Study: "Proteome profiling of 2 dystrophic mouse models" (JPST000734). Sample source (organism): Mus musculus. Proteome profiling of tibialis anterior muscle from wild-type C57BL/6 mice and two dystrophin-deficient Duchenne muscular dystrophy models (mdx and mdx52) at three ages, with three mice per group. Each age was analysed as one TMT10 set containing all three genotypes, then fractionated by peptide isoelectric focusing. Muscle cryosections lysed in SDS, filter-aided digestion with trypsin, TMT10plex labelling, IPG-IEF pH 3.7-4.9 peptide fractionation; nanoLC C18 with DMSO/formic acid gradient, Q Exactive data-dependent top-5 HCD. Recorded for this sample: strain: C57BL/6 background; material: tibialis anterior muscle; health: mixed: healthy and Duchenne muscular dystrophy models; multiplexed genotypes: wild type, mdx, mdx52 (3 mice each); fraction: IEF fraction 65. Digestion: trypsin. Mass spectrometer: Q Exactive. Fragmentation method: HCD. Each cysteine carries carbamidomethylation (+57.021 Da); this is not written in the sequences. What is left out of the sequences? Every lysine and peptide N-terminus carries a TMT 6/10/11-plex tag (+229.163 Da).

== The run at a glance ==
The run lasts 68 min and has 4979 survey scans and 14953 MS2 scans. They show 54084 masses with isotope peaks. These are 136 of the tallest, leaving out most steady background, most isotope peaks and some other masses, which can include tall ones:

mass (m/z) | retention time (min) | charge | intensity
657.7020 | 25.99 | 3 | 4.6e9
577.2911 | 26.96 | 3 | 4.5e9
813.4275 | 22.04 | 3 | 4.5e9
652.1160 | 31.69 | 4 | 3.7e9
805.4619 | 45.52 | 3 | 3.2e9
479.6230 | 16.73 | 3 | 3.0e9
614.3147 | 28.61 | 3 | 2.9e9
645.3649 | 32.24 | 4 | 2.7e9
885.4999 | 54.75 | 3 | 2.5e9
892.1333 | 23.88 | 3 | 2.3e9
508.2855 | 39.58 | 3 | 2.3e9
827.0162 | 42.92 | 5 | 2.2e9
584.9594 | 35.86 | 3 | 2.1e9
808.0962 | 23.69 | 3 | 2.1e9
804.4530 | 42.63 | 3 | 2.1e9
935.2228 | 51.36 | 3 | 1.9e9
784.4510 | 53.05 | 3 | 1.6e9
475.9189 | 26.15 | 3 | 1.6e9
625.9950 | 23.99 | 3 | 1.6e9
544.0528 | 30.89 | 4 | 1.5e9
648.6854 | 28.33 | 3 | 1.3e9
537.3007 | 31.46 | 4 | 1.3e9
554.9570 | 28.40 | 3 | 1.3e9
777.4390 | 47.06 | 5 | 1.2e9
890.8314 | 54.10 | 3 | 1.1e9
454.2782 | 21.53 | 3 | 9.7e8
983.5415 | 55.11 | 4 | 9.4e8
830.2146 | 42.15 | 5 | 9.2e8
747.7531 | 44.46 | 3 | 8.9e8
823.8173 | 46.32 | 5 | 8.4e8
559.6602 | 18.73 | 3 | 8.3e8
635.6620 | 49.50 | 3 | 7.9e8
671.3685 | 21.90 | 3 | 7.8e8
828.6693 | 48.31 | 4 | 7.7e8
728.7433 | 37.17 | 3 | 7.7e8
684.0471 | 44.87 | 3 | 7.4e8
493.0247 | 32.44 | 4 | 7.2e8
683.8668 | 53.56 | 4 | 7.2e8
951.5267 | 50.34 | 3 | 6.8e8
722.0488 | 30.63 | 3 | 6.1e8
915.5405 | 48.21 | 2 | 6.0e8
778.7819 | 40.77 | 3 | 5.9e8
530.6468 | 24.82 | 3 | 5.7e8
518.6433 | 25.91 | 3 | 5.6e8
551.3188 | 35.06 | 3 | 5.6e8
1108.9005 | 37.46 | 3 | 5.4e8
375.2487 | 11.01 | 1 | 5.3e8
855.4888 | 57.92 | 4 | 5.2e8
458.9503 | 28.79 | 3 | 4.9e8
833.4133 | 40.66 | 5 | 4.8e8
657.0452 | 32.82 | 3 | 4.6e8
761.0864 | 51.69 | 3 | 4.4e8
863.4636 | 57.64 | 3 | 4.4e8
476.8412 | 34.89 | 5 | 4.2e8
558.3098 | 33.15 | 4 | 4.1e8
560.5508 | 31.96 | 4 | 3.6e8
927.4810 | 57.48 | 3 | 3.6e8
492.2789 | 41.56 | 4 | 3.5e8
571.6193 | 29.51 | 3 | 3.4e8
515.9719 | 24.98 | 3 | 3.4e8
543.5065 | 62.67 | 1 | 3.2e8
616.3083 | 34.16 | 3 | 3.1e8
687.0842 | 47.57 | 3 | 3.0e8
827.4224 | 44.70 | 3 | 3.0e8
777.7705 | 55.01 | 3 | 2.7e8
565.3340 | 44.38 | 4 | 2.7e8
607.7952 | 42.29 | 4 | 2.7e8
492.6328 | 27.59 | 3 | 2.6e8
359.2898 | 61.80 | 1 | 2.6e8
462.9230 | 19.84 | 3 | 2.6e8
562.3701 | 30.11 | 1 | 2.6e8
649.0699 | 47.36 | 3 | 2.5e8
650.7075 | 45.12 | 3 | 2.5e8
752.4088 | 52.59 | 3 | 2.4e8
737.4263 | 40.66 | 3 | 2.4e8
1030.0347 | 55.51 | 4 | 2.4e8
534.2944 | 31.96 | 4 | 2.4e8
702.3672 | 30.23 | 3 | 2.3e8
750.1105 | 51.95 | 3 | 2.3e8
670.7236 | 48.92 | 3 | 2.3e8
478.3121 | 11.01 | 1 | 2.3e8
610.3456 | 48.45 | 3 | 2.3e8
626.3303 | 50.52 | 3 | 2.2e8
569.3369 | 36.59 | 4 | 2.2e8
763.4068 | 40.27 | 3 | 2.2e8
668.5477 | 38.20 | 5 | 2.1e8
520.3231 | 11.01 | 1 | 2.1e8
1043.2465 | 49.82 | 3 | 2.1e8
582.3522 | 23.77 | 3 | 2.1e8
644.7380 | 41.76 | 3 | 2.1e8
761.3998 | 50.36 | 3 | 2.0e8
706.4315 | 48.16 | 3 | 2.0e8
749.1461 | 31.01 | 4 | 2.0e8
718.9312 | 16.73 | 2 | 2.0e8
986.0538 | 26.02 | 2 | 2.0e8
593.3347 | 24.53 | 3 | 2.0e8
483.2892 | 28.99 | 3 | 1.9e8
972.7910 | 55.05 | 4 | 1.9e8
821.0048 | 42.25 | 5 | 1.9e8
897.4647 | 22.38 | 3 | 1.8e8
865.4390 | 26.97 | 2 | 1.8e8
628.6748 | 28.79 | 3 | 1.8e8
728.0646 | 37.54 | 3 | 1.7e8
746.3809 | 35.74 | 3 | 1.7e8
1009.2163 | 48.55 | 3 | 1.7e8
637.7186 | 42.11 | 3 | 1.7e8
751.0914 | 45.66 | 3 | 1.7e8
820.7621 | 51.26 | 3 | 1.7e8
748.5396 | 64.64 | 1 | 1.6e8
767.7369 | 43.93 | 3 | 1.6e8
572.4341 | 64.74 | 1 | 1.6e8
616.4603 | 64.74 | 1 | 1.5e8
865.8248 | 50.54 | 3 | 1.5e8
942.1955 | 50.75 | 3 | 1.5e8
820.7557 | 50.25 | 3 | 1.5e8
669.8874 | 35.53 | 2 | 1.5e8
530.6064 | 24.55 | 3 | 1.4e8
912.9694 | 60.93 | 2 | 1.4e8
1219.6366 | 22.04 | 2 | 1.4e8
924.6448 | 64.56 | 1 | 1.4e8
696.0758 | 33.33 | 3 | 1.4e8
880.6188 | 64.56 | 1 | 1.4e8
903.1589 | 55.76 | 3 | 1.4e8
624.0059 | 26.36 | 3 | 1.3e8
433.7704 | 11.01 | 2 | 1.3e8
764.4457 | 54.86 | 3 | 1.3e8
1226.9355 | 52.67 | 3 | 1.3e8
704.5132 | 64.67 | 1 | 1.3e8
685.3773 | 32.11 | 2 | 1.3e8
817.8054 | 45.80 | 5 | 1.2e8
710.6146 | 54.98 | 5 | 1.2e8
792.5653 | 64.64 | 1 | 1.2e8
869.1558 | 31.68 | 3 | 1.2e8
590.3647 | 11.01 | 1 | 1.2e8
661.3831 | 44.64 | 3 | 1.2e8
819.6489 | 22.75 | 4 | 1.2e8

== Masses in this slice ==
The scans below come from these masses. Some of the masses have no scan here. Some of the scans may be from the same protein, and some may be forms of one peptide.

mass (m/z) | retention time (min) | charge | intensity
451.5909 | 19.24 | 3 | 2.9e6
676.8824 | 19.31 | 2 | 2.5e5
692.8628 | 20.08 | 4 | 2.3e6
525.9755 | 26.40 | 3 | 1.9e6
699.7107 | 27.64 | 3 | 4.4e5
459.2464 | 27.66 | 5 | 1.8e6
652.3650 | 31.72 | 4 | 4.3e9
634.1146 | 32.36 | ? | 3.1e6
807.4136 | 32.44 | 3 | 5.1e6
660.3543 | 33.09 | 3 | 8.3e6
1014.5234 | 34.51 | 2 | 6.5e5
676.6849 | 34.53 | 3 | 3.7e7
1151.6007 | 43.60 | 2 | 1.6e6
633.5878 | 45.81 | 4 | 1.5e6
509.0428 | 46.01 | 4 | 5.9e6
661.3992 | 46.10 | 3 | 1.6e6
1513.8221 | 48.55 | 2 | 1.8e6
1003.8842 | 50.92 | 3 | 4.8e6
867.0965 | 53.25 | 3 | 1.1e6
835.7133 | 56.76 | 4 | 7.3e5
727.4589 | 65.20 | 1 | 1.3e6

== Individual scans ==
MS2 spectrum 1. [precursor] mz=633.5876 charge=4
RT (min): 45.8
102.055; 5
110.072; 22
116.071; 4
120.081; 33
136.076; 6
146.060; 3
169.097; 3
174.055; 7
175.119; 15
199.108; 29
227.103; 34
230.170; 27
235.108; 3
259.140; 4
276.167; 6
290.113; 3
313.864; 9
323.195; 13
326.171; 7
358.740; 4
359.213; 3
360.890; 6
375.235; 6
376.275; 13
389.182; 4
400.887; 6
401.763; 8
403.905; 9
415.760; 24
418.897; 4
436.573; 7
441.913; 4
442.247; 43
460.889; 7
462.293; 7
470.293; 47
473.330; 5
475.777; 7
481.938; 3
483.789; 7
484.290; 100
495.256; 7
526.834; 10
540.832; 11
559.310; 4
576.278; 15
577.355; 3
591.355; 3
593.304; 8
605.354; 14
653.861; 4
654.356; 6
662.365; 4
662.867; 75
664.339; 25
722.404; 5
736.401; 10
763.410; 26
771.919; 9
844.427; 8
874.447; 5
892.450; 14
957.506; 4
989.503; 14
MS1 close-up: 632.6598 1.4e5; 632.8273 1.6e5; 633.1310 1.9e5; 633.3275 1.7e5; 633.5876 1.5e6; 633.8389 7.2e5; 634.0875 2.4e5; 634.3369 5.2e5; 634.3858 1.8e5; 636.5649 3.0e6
Shortlist:
#1 EKNHIEDFAPEVAW[Dioxidation]VTR (0.90)
Protein: Bifunctional glutamate/proline--tRNA ligase (Eprs1, Q8CGC7)
Fragment annotation:
102.055: E immonium
110.072: H immonium
120.081: F immonium
169.097: int(AP)
175.119: y1
199.108: int(PE-28)
227.103: int(PE)
230.170: tag ion
259.140: y2-17
276.167: y2
290.113: int(AW[Dioxidation])
323.195: b4^3
326.171: int(PEV)
358.740: b2^2
359.213: b1
360.890: b5^3
375.235: y3
389.182: int(VAW[Dioxidation])
403.905: b6^3
415.760: b3^2
442.247: b7^3
475.777: b4-17^2
484.290: b4^2
495.256: y8^2
540.832: b5^2
576.278: y4-17
593.304: y4
605.354: b6^2
653.861: b7-18^2
654.356: b7-17^2
662.867: b7^2
664.339: y5
736.401: b8^2
763.410: y6
771.919: b9^2
874.447: y7-18
892.450: y7
989.503: y8

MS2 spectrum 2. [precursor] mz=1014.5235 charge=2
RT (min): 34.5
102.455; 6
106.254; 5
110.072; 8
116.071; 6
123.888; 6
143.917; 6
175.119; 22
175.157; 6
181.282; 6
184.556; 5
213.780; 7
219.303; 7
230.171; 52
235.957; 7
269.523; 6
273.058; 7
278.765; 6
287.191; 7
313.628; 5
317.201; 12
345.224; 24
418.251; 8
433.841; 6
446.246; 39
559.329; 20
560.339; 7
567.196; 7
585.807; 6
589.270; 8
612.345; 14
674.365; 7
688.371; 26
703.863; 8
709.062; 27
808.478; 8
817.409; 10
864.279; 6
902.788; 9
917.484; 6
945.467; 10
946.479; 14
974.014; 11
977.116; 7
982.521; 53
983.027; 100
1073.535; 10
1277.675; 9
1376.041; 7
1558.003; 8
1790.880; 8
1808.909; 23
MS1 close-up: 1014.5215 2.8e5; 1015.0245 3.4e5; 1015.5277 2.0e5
Shortlist:
#1 SELEEQQM[Oxidation]HLNVGLR (0.99)
Protein: Cytoplasmic dynein 1 heavy chain 1 (Dync1h1, Q9JHU4)
Fragment annotation:
110.072: H immonium
175.119: y1
230.171: tag ion
317.201: b1
345.224: y3
418.251: a2
446.246: b2
559.329: b3
688.371: b4
808.478: y7
817.409: b5
945.467: b6
982.521: prec-64^2
983.027: prec-64^2 13C
1073.535: b7

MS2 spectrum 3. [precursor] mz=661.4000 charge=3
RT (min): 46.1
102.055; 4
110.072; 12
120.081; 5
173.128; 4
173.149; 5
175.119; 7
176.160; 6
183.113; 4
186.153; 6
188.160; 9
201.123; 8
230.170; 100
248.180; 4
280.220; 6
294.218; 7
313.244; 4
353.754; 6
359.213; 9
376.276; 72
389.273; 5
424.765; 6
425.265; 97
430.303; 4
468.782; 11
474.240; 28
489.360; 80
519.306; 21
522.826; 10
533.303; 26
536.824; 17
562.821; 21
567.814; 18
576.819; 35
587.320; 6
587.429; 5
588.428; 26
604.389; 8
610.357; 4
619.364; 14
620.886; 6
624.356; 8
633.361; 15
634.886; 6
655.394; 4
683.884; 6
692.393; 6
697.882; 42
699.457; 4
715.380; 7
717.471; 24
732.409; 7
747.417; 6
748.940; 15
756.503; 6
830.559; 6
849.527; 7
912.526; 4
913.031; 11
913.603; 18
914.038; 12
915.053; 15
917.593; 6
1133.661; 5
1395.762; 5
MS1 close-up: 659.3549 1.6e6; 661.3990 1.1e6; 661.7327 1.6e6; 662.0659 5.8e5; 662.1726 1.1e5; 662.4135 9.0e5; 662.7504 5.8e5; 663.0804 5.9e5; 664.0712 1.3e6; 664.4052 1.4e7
Shortlist:
#1 KFDSESLEVLK (0.99)
Protein: Probable ATP-dependent RNA helicase DDX52 (Ddx52, Q8K301)
Fragment annotation:
102.055: E immonium
120.081: F immonium
173.128: int(SL-28)
183.113: int(SL-18)
201.123: int(SL)
230.170: tag ion
294.218: b1^2
376.276: y1
425.265: b3^2
468.782: b4^2
489.360: y2
533.303: b5^2
567.814: b6-18^2
576.819: b6^2
587.429: b1
588.428: y3
624.356: b7-18^2
633.361: b7^2
655.394: prec-18^3
697.882: b8^2
699.457: y4-18
717.471: y4
747.417: b9^2
830.559: y5
849.527: b3
917.593: y6
1133.661: y8
1395.762: y10

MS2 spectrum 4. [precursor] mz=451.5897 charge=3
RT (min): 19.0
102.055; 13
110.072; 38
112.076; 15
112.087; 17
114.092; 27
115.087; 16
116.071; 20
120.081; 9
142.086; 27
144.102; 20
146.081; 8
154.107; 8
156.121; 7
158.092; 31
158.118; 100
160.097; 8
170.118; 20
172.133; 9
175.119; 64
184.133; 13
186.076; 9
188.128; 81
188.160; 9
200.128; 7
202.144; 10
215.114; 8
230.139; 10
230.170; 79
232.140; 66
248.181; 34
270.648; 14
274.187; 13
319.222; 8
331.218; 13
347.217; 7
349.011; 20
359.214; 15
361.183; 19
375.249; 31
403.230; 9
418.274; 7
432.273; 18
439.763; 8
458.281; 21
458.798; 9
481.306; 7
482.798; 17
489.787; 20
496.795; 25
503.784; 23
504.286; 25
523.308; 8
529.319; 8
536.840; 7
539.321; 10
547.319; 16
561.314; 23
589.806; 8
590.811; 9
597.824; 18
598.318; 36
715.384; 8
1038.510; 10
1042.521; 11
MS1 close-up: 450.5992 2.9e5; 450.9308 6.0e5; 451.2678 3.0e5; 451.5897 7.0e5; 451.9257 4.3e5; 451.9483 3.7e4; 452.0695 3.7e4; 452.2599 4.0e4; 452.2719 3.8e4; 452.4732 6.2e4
Shortlist:
#1 EFKEEGR (0.95)
Protein: Coiled-coil domain-containing protein 93 (Ccdc93, Q7TQK5)
Fragment annotation:
102.055: E immonium
112.087: R-17 immonium
120.081: F immonium
158.092: y1-17
175.119: y1
215.114: y2-17
230.170: tag ion
232.140: y2
331.218: a1
359.214: b1
361.183: y3
432.273: b3^2
496.795: b4^2
561.314: b5^2

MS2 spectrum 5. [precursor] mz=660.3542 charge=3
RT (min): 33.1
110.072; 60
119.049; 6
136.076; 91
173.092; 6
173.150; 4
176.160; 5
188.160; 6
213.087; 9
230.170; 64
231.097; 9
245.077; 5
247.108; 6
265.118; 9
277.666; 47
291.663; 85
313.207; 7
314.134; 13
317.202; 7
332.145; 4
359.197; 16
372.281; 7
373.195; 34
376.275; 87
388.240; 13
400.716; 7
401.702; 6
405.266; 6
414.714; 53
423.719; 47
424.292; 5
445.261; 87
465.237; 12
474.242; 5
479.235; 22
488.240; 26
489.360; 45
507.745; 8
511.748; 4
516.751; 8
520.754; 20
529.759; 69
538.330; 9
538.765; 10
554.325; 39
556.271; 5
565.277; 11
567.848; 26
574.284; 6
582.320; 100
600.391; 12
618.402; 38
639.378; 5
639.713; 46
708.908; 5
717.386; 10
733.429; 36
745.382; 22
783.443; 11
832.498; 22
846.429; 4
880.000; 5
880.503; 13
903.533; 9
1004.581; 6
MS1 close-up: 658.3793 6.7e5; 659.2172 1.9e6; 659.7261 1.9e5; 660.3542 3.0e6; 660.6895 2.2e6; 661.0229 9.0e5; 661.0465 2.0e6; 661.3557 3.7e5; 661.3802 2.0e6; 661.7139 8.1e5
Shortlist:
#1 SAGHYTETAVDEIK (0.99)
Protein: SRSF protein kinase 3 (Srpk3, Q9Z0G2)
Fragment annotation:
110.072: H immonium
136.076: Y immonium
173.092: int(TA)
213.087: int(TE-18)
230.170: tag ion
231.097: int(TE)
245.077: int(DE)
247.108: int(YT-18)
265.118: int(YT)
291.663: b4^2
314.134: int(TET-18)
317.202: b1
332.145: int(TET)
373.195: b5^2
376.275: y1
388.240: b2
414.714: b6-18^2
423.719: b6^2
445.261: b3
479.235: b7-18^2
488.240: b7^2
489.360: y2
529.759: b8-18^2
538.765: b8^2
554.325: a4
565.277: b9-18^2
574.284: b9^2
582.320: b4
600.391: y3-18
618.402: y3
717.386: a5
733.429: y4
745.382: b5
832.498: y5
846.429: b6
903.533: y6
1004.581: y7

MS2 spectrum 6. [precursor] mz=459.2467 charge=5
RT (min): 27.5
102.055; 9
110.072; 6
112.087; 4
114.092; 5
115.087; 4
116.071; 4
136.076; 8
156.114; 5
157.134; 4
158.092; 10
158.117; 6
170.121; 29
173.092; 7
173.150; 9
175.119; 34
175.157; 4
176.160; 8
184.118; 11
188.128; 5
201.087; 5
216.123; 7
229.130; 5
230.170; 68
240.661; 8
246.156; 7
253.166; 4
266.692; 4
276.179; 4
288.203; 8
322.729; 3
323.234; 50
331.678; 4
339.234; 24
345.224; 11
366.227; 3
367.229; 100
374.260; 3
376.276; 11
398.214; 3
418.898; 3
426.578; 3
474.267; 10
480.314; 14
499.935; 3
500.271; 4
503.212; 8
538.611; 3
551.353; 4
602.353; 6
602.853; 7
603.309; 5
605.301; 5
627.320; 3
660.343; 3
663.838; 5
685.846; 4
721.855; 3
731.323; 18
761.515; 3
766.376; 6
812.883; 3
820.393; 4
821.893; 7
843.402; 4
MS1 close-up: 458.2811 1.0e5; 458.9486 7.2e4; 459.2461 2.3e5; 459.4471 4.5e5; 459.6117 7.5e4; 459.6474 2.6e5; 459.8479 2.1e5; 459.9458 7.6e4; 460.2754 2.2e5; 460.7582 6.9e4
Shortlist:
#1 HITDEADRKYEEVAR isolated at M+2 (0.90)
Protein: Tropomyosin alpha-4 chain (Tpm4, Q6IRU2)
Fragment annotation:
102.055: E immonium
110.072: H immonium
112.087: R-17 immonium
136.076: Y immonium
158.092: y1-17
173.092: int(EA-28)
175.119: y1
184.118: b1^2
201.087: int(EA)
229.130: y2-17
230.170: tag ion
240.661: b2^2
246.156: y2
339.234: a1
345.224: y3
367.229: b1
474.267: y4
480.314: b2
603.309: y5
766.376: y6

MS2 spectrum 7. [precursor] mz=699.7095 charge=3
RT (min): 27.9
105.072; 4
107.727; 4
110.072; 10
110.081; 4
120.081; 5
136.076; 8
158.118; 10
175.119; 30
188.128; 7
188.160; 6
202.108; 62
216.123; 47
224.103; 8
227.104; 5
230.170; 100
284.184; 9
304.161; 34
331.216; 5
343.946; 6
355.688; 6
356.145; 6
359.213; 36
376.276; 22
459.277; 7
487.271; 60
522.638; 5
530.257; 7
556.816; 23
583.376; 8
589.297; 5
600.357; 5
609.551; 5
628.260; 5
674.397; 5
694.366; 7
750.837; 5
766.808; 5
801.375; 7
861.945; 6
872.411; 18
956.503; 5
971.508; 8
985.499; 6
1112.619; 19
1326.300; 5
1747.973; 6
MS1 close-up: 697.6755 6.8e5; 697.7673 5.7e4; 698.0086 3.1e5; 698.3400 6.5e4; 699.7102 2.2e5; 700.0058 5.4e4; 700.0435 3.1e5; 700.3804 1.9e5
Shortlist:
#1 EQPGCALPQKPEER (0.99)
Protein: Zinc finger and SCAN domain-containing protein 26 (Zscan26, Q5RJ54)
Fragment annotation:
175.119: y1
230.170: tag ion
304.161: y2
331.216: a1
356.145: int(PEE)
359.213: b1
459.277: a2
487.271: b2
530.257: y4
556.816: y7^2
583.376: int(PQK)
801.375: b5
872.411: b6
985.499: b7
1112.619: y7

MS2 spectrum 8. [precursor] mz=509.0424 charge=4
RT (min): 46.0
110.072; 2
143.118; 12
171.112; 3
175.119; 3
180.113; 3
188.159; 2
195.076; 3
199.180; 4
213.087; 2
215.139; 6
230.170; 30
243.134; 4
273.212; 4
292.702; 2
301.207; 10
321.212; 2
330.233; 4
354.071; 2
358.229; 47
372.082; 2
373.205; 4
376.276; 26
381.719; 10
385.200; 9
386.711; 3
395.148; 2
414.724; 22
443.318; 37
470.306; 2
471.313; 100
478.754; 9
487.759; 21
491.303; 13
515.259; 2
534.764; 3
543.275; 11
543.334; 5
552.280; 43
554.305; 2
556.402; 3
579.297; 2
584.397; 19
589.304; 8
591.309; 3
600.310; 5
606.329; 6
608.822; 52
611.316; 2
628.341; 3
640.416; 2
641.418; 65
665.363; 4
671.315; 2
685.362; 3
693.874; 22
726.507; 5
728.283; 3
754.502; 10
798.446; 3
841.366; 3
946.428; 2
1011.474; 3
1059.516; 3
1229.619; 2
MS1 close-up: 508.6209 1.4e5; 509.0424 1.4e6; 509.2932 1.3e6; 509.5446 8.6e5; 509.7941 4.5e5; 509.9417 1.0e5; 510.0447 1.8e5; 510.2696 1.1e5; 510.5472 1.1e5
Shortlist:
#1 AGLLGLLEEMRDEK isolated at M+1 (0.98)
Protein: Myosin-8 (Myh8, P13542)
Fragment annotation:
143.118: int(GL-28)
171.112: int(GL)
215.139: int(LE-28)
230.170: tag ion
243.134: int(LE)
273.212: a1
301.207: b1
330.233: a2
358.229: b2
376.276: y1
443.318: a3
471.313: b3
556.402: a4
584.397: b4
641.418: b5
726.507: a6
754.502: b6

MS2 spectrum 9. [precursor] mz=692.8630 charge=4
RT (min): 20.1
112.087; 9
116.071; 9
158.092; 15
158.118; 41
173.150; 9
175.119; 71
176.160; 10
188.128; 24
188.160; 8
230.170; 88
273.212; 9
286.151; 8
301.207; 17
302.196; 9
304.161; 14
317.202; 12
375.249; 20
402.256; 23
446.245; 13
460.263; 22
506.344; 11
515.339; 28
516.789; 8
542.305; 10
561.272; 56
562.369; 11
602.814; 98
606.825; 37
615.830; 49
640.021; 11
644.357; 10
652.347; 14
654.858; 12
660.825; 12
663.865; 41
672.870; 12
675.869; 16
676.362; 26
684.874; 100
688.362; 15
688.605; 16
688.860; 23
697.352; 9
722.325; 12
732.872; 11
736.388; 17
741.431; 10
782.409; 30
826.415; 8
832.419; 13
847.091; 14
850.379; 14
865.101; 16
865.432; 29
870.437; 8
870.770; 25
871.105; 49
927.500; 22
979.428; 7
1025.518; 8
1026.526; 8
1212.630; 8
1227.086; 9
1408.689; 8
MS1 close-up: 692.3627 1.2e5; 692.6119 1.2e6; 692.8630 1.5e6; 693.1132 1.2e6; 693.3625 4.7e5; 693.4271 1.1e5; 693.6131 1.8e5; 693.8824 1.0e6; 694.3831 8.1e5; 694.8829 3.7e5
Shortlist:
#1 SEDKNGDVAGKEQCSSNVR isolated at M+1 (0.99)
Protein: F-box only protein 40 (Fbxo40, P62932)
Fragment annotation:
112.087: R-17 immonium
158.092: y1-17
175.119: y1
230.170: tag ion
317.202: b1
446.245: b2
516.789: b5^2
561.272: b3
602.814: b7^2
640.021: b12^3
644.357: int(DKNG)
652.347: b8^2
688.362: prec-17^4
697.352: y10^2
722.325: y6
732.872: y11^2
736.388: y16^3
782.409: y12^2
850.379: y7
865.101: b18^3
865.432: b18^3 13C
979.428: y8

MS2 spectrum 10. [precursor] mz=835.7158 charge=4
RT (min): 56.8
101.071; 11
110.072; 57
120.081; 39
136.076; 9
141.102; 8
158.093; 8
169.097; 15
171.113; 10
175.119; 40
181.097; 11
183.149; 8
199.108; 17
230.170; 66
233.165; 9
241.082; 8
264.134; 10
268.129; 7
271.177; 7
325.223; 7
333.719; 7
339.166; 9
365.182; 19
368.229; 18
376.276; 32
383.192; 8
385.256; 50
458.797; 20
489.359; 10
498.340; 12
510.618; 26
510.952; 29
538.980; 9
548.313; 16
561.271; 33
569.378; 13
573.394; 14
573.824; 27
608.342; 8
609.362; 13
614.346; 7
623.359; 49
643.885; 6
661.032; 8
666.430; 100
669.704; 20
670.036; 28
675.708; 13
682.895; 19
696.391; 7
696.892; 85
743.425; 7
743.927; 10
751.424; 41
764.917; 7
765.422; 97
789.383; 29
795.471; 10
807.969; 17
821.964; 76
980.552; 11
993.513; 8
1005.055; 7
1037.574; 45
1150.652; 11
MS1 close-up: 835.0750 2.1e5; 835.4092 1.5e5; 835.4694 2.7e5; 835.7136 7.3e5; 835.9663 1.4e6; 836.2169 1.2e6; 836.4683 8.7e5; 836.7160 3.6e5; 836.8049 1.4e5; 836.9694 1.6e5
Shortlist:
#1 ESDLDKVFHLPTTTFIGGQEPALPLR (0.99)
Protein: 2-oxoglutarate dehydrogenase complex component E1 (Ogdh, Q60597)
Fragment annotation:
101.071: Q immonium
110.072: H immonium
120.081: F immonium
141.102: int(PA-28)
158.093: y1-17
169.097: int(PA)
171.113: int(IG)
175.119: y1
181.097: int(PT-18)
199.108: int(PT)
230.170: tag ion
271.177: y2-17
333.719: y6^2
368.229: y3-17
385.256: y3
498.340: y4
510.618: b9^3
510.952: b9^3 13C
548.313: b10^3
561.271: b3
569.378: y5
573.824: b6^2
614.346: b12^3
623.359: b7^2
666.430: y6
696.892: b8^2
765.422: b9^2
789.383: b5
795.471: y7
821.964: b10^2
980.552: y9
1037.574: y10
1150.652: y11

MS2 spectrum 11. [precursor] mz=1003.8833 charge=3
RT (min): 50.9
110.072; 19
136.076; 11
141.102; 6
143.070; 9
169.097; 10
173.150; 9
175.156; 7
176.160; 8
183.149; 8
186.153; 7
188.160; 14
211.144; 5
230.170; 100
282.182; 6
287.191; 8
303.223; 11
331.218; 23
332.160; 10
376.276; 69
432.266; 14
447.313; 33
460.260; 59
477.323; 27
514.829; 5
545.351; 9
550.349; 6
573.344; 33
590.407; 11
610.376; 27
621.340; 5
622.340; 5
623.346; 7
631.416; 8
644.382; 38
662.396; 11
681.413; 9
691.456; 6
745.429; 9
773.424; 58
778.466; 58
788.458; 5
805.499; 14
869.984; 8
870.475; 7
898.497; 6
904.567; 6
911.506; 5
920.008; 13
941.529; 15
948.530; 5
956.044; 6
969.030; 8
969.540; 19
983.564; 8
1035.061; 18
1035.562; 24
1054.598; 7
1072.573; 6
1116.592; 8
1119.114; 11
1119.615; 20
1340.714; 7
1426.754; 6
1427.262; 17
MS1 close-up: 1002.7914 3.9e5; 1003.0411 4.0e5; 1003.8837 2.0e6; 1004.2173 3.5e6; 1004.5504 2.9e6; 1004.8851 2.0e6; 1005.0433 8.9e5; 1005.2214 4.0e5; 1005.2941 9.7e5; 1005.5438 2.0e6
Shortlist:
#1 TELAEPIAIRPTSETVMYPAYAK (0.99)
Protein: Bifunctional glutamate/proline--tRNA ligase (Eprs1, Q8CGC7)
Fragment annotation:
136.076: Y immonium
141.102: int(PA-28)
169.097: int(PA)
183.149: int(PI-28)
211.144: int(PI)
230.170: tag ion
282.182: int(PIA)
303.223: a1
331.218: b1
332.160: int(YPA)
376.276: y1
432.266: a2
447.313: y2
460.260: b2
545.351: a3
573.344: b3
610.376: y3
644.382: b4
662.396: b10^2
681.413: y4
745.429: a5
773.424: b5
778.466: y5
870.475: b6
920.008: b15^2
941.529: y6
969.540: b16^2
983.564: b7
1035.061: b17^2
1035.562: b17^2 13C
1054.598: b8
1072.573: y7
1116.592: b18^2
1119.114: y18^2
1119.615: y18^2 13C

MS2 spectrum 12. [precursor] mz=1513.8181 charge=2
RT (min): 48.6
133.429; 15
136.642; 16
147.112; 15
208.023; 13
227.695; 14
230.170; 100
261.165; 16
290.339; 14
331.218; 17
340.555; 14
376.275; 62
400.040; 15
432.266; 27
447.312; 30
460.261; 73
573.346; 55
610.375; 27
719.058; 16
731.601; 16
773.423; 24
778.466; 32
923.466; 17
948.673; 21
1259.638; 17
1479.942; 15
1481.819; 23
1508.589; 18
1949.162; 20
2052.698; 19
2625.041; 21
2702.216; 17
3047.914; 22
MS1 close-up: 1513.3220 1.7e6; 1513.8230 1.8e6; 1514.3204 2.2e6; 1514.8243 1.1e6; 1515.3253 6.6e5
Shortlist:
#1 TELAEPIAIRPTSETVM[Oxidation]YPAYAK isolated at M+1 (0.70)
#2 TELAEP[Oxidation]IAIRPTSETVMYPAYAK isolated at M+1 (0.10)
#3 TELAEPIAIRP[Oxidation]TSETVMYPAYAK isolated at M+1 (0.10)
Protein: Bifunctional glutamate/proline--tRNA ligase (Eprs1, Q8CGC7)
Fragment annotation under the best match:
230.170: tag ion
331.218: b1
376.275: y1
432.266: a2
447.312: y2
460.261: b2
573.346: b3
610.375: y3
773.423: b5
778.466: y5

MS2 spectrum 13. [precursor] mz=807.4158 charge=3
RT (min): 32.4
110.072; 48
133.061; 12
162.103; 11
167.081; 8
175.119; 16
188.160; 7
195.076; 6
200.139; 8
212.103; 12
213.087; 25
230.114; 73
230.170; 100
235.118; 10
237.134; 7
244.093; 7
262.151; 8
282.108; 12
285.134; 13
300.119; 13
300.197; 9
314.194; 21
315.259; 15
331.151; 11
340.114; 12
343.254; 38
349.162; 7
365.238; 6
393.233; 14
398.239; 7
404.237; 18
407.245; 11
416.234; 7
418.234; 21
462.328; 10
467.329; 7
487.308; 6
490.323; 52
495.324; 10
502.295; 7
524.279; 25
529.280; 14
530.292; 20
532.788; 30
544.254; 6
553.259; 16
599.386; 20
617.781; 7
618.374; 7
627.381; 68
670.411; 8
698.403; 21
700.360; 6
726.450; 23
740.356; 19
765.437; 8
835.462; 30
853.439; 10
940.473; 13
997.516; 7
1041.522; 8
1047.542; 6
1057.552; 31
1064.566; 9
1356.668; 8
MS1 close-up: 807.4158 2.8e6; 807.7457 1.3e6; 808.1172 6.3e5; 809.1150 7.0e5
Shortlist:
#1 LFHVSEDPSDPNEKHPN (0.99)
Protein: Glycogen debranching enzyme (Agl, F8VPN4)
Fragment annotation:
110.072: H immonium
133.061: y1
212.103: y2-18
213.087: y2-17
230.114: y2
230.170: tag ion
235.118: int(HP)
237.134: int(HV)
244.093: int(NE)
282.108: int(DPS-18)
285.134: int(FH)
300.119: int(DPS)
314.194: b3^2
315.259: a1
343.254: b1
349.162: y3-18
398.239: b5-18^2
407.245: b5^2
418.234: y5-18^2
462.328: a2
467.329: int(KH-28)
487.308: int(EK)
490.323: b2
495.324: int(KH)
524.279: y7-17^2
529.280: b7^2
532.788: y7^2
599.386: a3
627.381: b3
698.403: int(PNEK)
726.450: b4
835.462: y5-18
1047.542: y7-17
1057.552: b7
1064.566: y7
1356.668: b10

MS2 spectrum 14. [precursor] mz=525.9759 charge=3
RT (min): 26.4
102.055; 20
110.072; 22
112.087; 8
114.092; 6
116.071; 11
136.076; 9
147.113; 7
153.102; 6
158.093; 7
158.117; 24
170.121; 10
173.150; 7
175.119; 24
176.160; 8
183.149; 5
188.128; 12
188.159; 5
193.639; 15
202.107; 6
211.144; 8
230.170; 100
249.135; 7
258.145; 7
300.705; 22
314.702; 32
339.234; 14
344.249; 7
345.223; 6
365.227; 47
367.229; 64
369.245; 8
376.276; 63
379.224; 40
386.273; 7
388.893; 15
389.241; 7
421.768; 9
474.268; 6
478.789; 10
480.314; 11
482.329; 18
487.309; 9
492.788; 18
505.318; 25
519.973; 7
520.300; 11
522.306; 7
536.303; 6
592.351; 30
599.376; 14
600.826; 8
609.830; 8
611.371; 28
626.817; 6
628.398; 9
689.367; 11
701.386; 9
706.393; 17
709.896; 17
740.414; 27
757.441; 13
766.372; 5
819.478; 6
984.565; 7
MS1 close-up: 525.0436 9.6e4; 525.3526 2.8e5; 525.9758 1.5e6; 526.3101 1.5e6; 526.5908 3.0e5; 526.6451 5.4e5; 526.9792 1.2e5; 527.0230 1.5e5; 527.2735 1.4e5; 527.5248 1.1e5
Shortlist:
#1 RLEELNSEK (0.99)
Protein: Glycogen debranching enzyme (Agl, F8VPN4)
Fragment annotation:
102.055: E immonium
112.087: R-17 immonium
193.639: b1^2
230.170: tag ion
314.702: b3^2
376.276: y1
379.224: b4^2
386.273: b1
482.329: b2-17
487.309: y2-18
492.788: b6^2
505.318: y2
519.973: prec-18^3
520.300: prec-17^3
536.303: b7^2
592.351: y3
600.826: b8^2
611.371: b3-17
628.398: b3
689.367: y4-17
706.393: y4
740.414: b4-17
757.441: b4
819.478: y5
984.565: b6

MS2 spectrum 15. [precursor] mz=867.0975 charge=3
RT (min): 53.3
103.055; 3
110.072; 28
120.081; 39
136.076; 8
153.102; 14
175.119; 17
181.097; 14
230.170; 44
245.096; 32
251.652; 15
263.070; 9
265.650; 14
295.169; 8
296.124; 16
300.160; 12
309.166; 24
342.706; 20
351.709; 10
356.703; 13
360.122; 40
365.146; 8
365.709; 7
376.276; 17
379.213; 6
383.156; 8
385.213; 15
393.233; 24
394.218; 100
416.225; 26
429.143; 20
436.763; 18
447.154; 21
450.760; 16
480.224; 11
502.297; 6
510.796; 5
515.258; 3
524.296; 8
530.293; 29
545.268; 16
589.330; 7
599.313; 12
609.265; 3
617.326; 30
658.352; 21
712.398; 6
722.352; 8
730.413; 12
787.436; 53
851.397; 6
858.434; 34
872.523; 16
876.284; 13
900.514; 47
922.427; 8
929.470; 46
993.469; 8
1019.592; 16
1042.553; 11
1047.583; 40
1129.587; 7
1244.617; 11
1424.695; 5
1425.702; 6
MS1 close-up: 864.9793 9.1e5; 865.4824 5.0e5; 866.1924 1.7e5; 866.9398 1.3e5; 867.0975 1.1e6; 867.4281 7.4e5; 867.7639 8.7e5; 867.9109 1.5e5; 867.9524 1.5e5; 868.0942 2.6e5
Shortlist:
#1 YHSLGLFPM[Oxidation]DSLAAEIEGTM[Oxidation]R (0.99)
Protein: Trafficking kinesin-binding protein 1 (Trak1, Q6PD31)
Fragment annotation:
110.072: H immonium
120.081: F immonium
136.076: Y immonium
175.119: y1
230.170: tag ion
245.096: int(PM[Oxidation])
263.070: int(M[Oxidation]D)
265.650: b2^2
300.160: b3-18^2
309.166: b3^2
356.703: b4-18^2
360.122: int(PM[Oxidation]D)
365.709: b4^2
385.213: b5-18^2
393.233: b1
394.218: b5^2
416.225: y4-64
447.154: int(PM[Oxidation]DS)
450.760: b6^2
480.224: y4
502.297: a2
524.296: b7^2
530.293: b2
545.268: y10-17^2
589.330: a3
599.313: b3-18
609.265: y5
617.326: b3
658.352: y6-64
712.398: b4-18
722.352: y6
730.413: b4
787.436: b5
851.397: y7
858.434: y8-64
872.523: a6
900.514: b6
922.427: y8
929.470: y9-64
993.469: y9
1019.592: a7
1042.553: y10-64
1047.583: b7
1129.587: y11-64
1244.617: y12-64

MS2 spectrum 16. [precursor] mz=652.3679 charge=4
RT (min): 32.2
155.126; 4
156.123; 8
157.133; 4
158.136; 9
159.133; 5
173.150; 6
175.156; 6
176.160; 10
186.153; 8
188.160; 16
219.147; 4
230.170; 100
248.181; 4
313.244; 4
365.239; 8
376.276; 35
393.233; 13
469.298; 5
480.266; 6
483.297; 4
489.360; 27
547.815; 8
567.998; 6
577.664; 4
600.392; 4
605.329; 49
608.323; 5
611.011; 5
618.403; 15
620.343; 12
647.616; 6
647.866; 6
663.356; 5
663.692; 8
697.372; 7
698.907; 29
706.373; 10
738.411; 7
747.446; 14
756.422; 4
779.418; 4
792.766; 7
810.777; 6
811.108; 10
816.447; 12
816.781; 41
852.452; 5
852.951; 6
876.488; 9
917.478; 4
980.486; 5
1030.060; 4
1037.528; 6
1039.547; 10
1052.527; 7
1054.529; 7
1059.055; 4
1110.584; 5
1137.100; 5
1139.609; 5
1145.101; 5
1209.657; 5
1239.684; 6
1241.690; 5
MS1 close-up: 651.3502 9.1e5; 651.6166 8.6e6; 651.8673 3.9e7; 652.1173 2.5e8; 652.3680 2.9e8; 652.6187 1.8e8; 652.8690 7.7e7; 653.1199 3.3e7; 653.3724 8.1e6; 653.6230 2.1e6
Shortlist:
#1 YSQKEDKYEEEIK isolated at M+1 (0.90)
Protein: Tropomyosin alpha-1 chain (Tpm1, P58771) (or a close relative)
Fragment annotation:
230.170: tag ion
365.239: a1
376.276: y1
393.233: b1
480.266: b2
483.297: b4^2
489.360: y2
547.815: b5^2
600.392: y3-18
605.329: b6^2
608.323: b3
618.403: y3
620.343: b9^3
647.616: prec-18^4
647.866: prec-17^4
663.356: b10^3
663.692: b10^3 13C
698.907: y7^2
706.373: b11^3
738.411: y12^3
747.446: y4
756.422: y8^2
779.418: int(KYEE)
876.488: y5
1039.547: y6
1059.055: b11^2
1209.657: b6

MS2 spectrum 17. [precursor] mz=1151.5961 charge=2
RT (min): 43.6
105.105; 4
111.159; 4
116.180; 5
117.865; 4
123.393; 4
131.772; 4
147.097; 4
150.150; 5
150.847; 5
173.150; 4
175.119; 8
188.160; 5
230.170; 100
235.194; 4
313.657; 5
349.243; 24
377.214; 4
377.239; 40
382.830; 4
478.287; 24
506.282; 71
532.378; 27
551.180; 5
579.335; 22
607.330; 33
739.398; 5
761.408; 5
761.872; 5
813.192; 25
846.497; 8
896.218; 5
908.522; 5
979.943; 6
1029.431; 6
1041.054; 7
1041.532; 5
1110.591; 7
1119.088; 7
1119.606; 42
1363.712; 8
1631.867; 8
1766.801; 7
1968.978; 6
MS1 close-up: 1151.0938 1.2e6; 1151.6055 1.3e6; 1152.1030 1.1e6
Shortlist:
#1 FETPGIM[Oxidation]QFTN[Deamidated]EEKR (0.25)
#2 FETPGIM[Oxidation]Q[Deamidated]FTNEEKR (0.20)
#3 FETPGIM[Oxidation]QFTNEEKR isolated at M+1 (0.10)
Protein: 2-oxoglutarate dehydrogenase complex component E1 (Ogdh, Q60597), if the peptide is right
Fragment annotation under the best match:
175.119: y1
230.170: tag ion
349.243: a1
377.239: b1
478.287: a2
506.282: b2
532.378: y2
579.335: a3
607.330: b3
761.408: b5
1631.867: y12-64

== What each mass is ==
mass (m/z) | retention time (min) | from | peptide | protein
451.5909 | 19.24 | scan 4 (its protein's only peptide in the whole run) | EFKEEGR | Ccdc93 (rests on one peptide)
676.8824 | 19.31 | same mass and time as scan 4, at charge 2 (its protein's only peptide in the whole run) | EFKEEGR | Ccdc93 (rests on one peptide)
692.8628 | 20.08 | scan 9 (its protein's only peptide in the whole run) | SEDKNGDVAGKEQCSSNVR isolated at M+1 | Fbxo40 (rests on one peptide)
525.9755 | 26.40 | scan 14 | RLEELNSEK | Agl
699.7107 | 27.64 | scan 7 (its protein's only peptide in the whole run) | EQPGCALPQKPEER | Zscan26 (rests on one peptide)
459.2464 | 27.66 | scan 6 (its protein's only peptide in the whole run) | HITDEADRKYEEVAR isolated at M+2 | Tpm4 (rests on one peptide)
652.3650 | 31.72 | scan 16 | YSQKEDKYEEEIK isolated at M+1 | Tpm1 (or a close relative)
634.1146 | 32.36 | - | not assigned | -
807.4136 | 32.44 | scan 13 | LFHVSEDPSDPNEKHPN | Agl
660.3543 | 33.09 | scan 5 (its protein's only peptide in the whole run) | SAGHYTETAVDEIK | Srpk3 (rests on one peptide)
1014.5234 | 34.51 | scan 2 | SELEEQQM[Oxidation]HLNVGLR | Dync1h1
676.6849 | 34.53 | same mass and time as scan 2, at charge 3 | SELEEQQM[Oxidation]HLNVGLR | Dync1h1
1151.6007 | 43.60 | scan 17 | FETPGIM[Oxidation]QFTN[Deamidated]EEKR (only a guess) | Ogdh, if the peptide is right
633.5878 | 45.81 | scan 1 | EKNHIEDFAPEVAW[Dioxidation]VTR | Eprs1
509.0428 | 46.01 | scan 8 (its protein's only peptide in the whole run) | AGLLGLLEEMRDEK isolated at M+1 | Myh8 (rests on one peptide)
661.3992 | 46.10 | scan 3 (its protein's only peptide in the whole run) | KFDSESLEVLK | Ddx52 (rests on one peptide)
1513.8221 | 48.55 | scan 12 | TELAEPIAIRPTSETVM[Oxidation]YPAYAK isolated at M+1 (site uncertain) | Eprs1
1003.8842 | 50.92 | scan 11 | TELAEPIAIRPTSETVMYPAYAK | Eprs1
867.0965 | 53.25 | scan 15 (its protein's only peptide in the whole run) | YHSLGLFPM[Oxidation]DSLAAEIEGTM[Oxidation]R | Trak1 (rests on one peptide)
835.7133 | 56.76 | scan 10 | ESDLDKVFHLPTTTFIGGQEPALPLR | Ogdh
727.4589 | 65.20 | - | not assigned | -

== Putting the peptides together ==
- Scans 1, 11 and 12: 2 peptides of Bifunctional glutamate/proline--tRNA ligase (Eprs1, Q8CGC7). These scans cover residues 1090-1106 and 1110-1132 of its 1512 residues.
- Scans 13 and 14: 2 peptides of Glycogen debranching enzyme (Agl, F8VPN4). These scans cover residues 377-385 and 1338-1354 of its 1532 residues.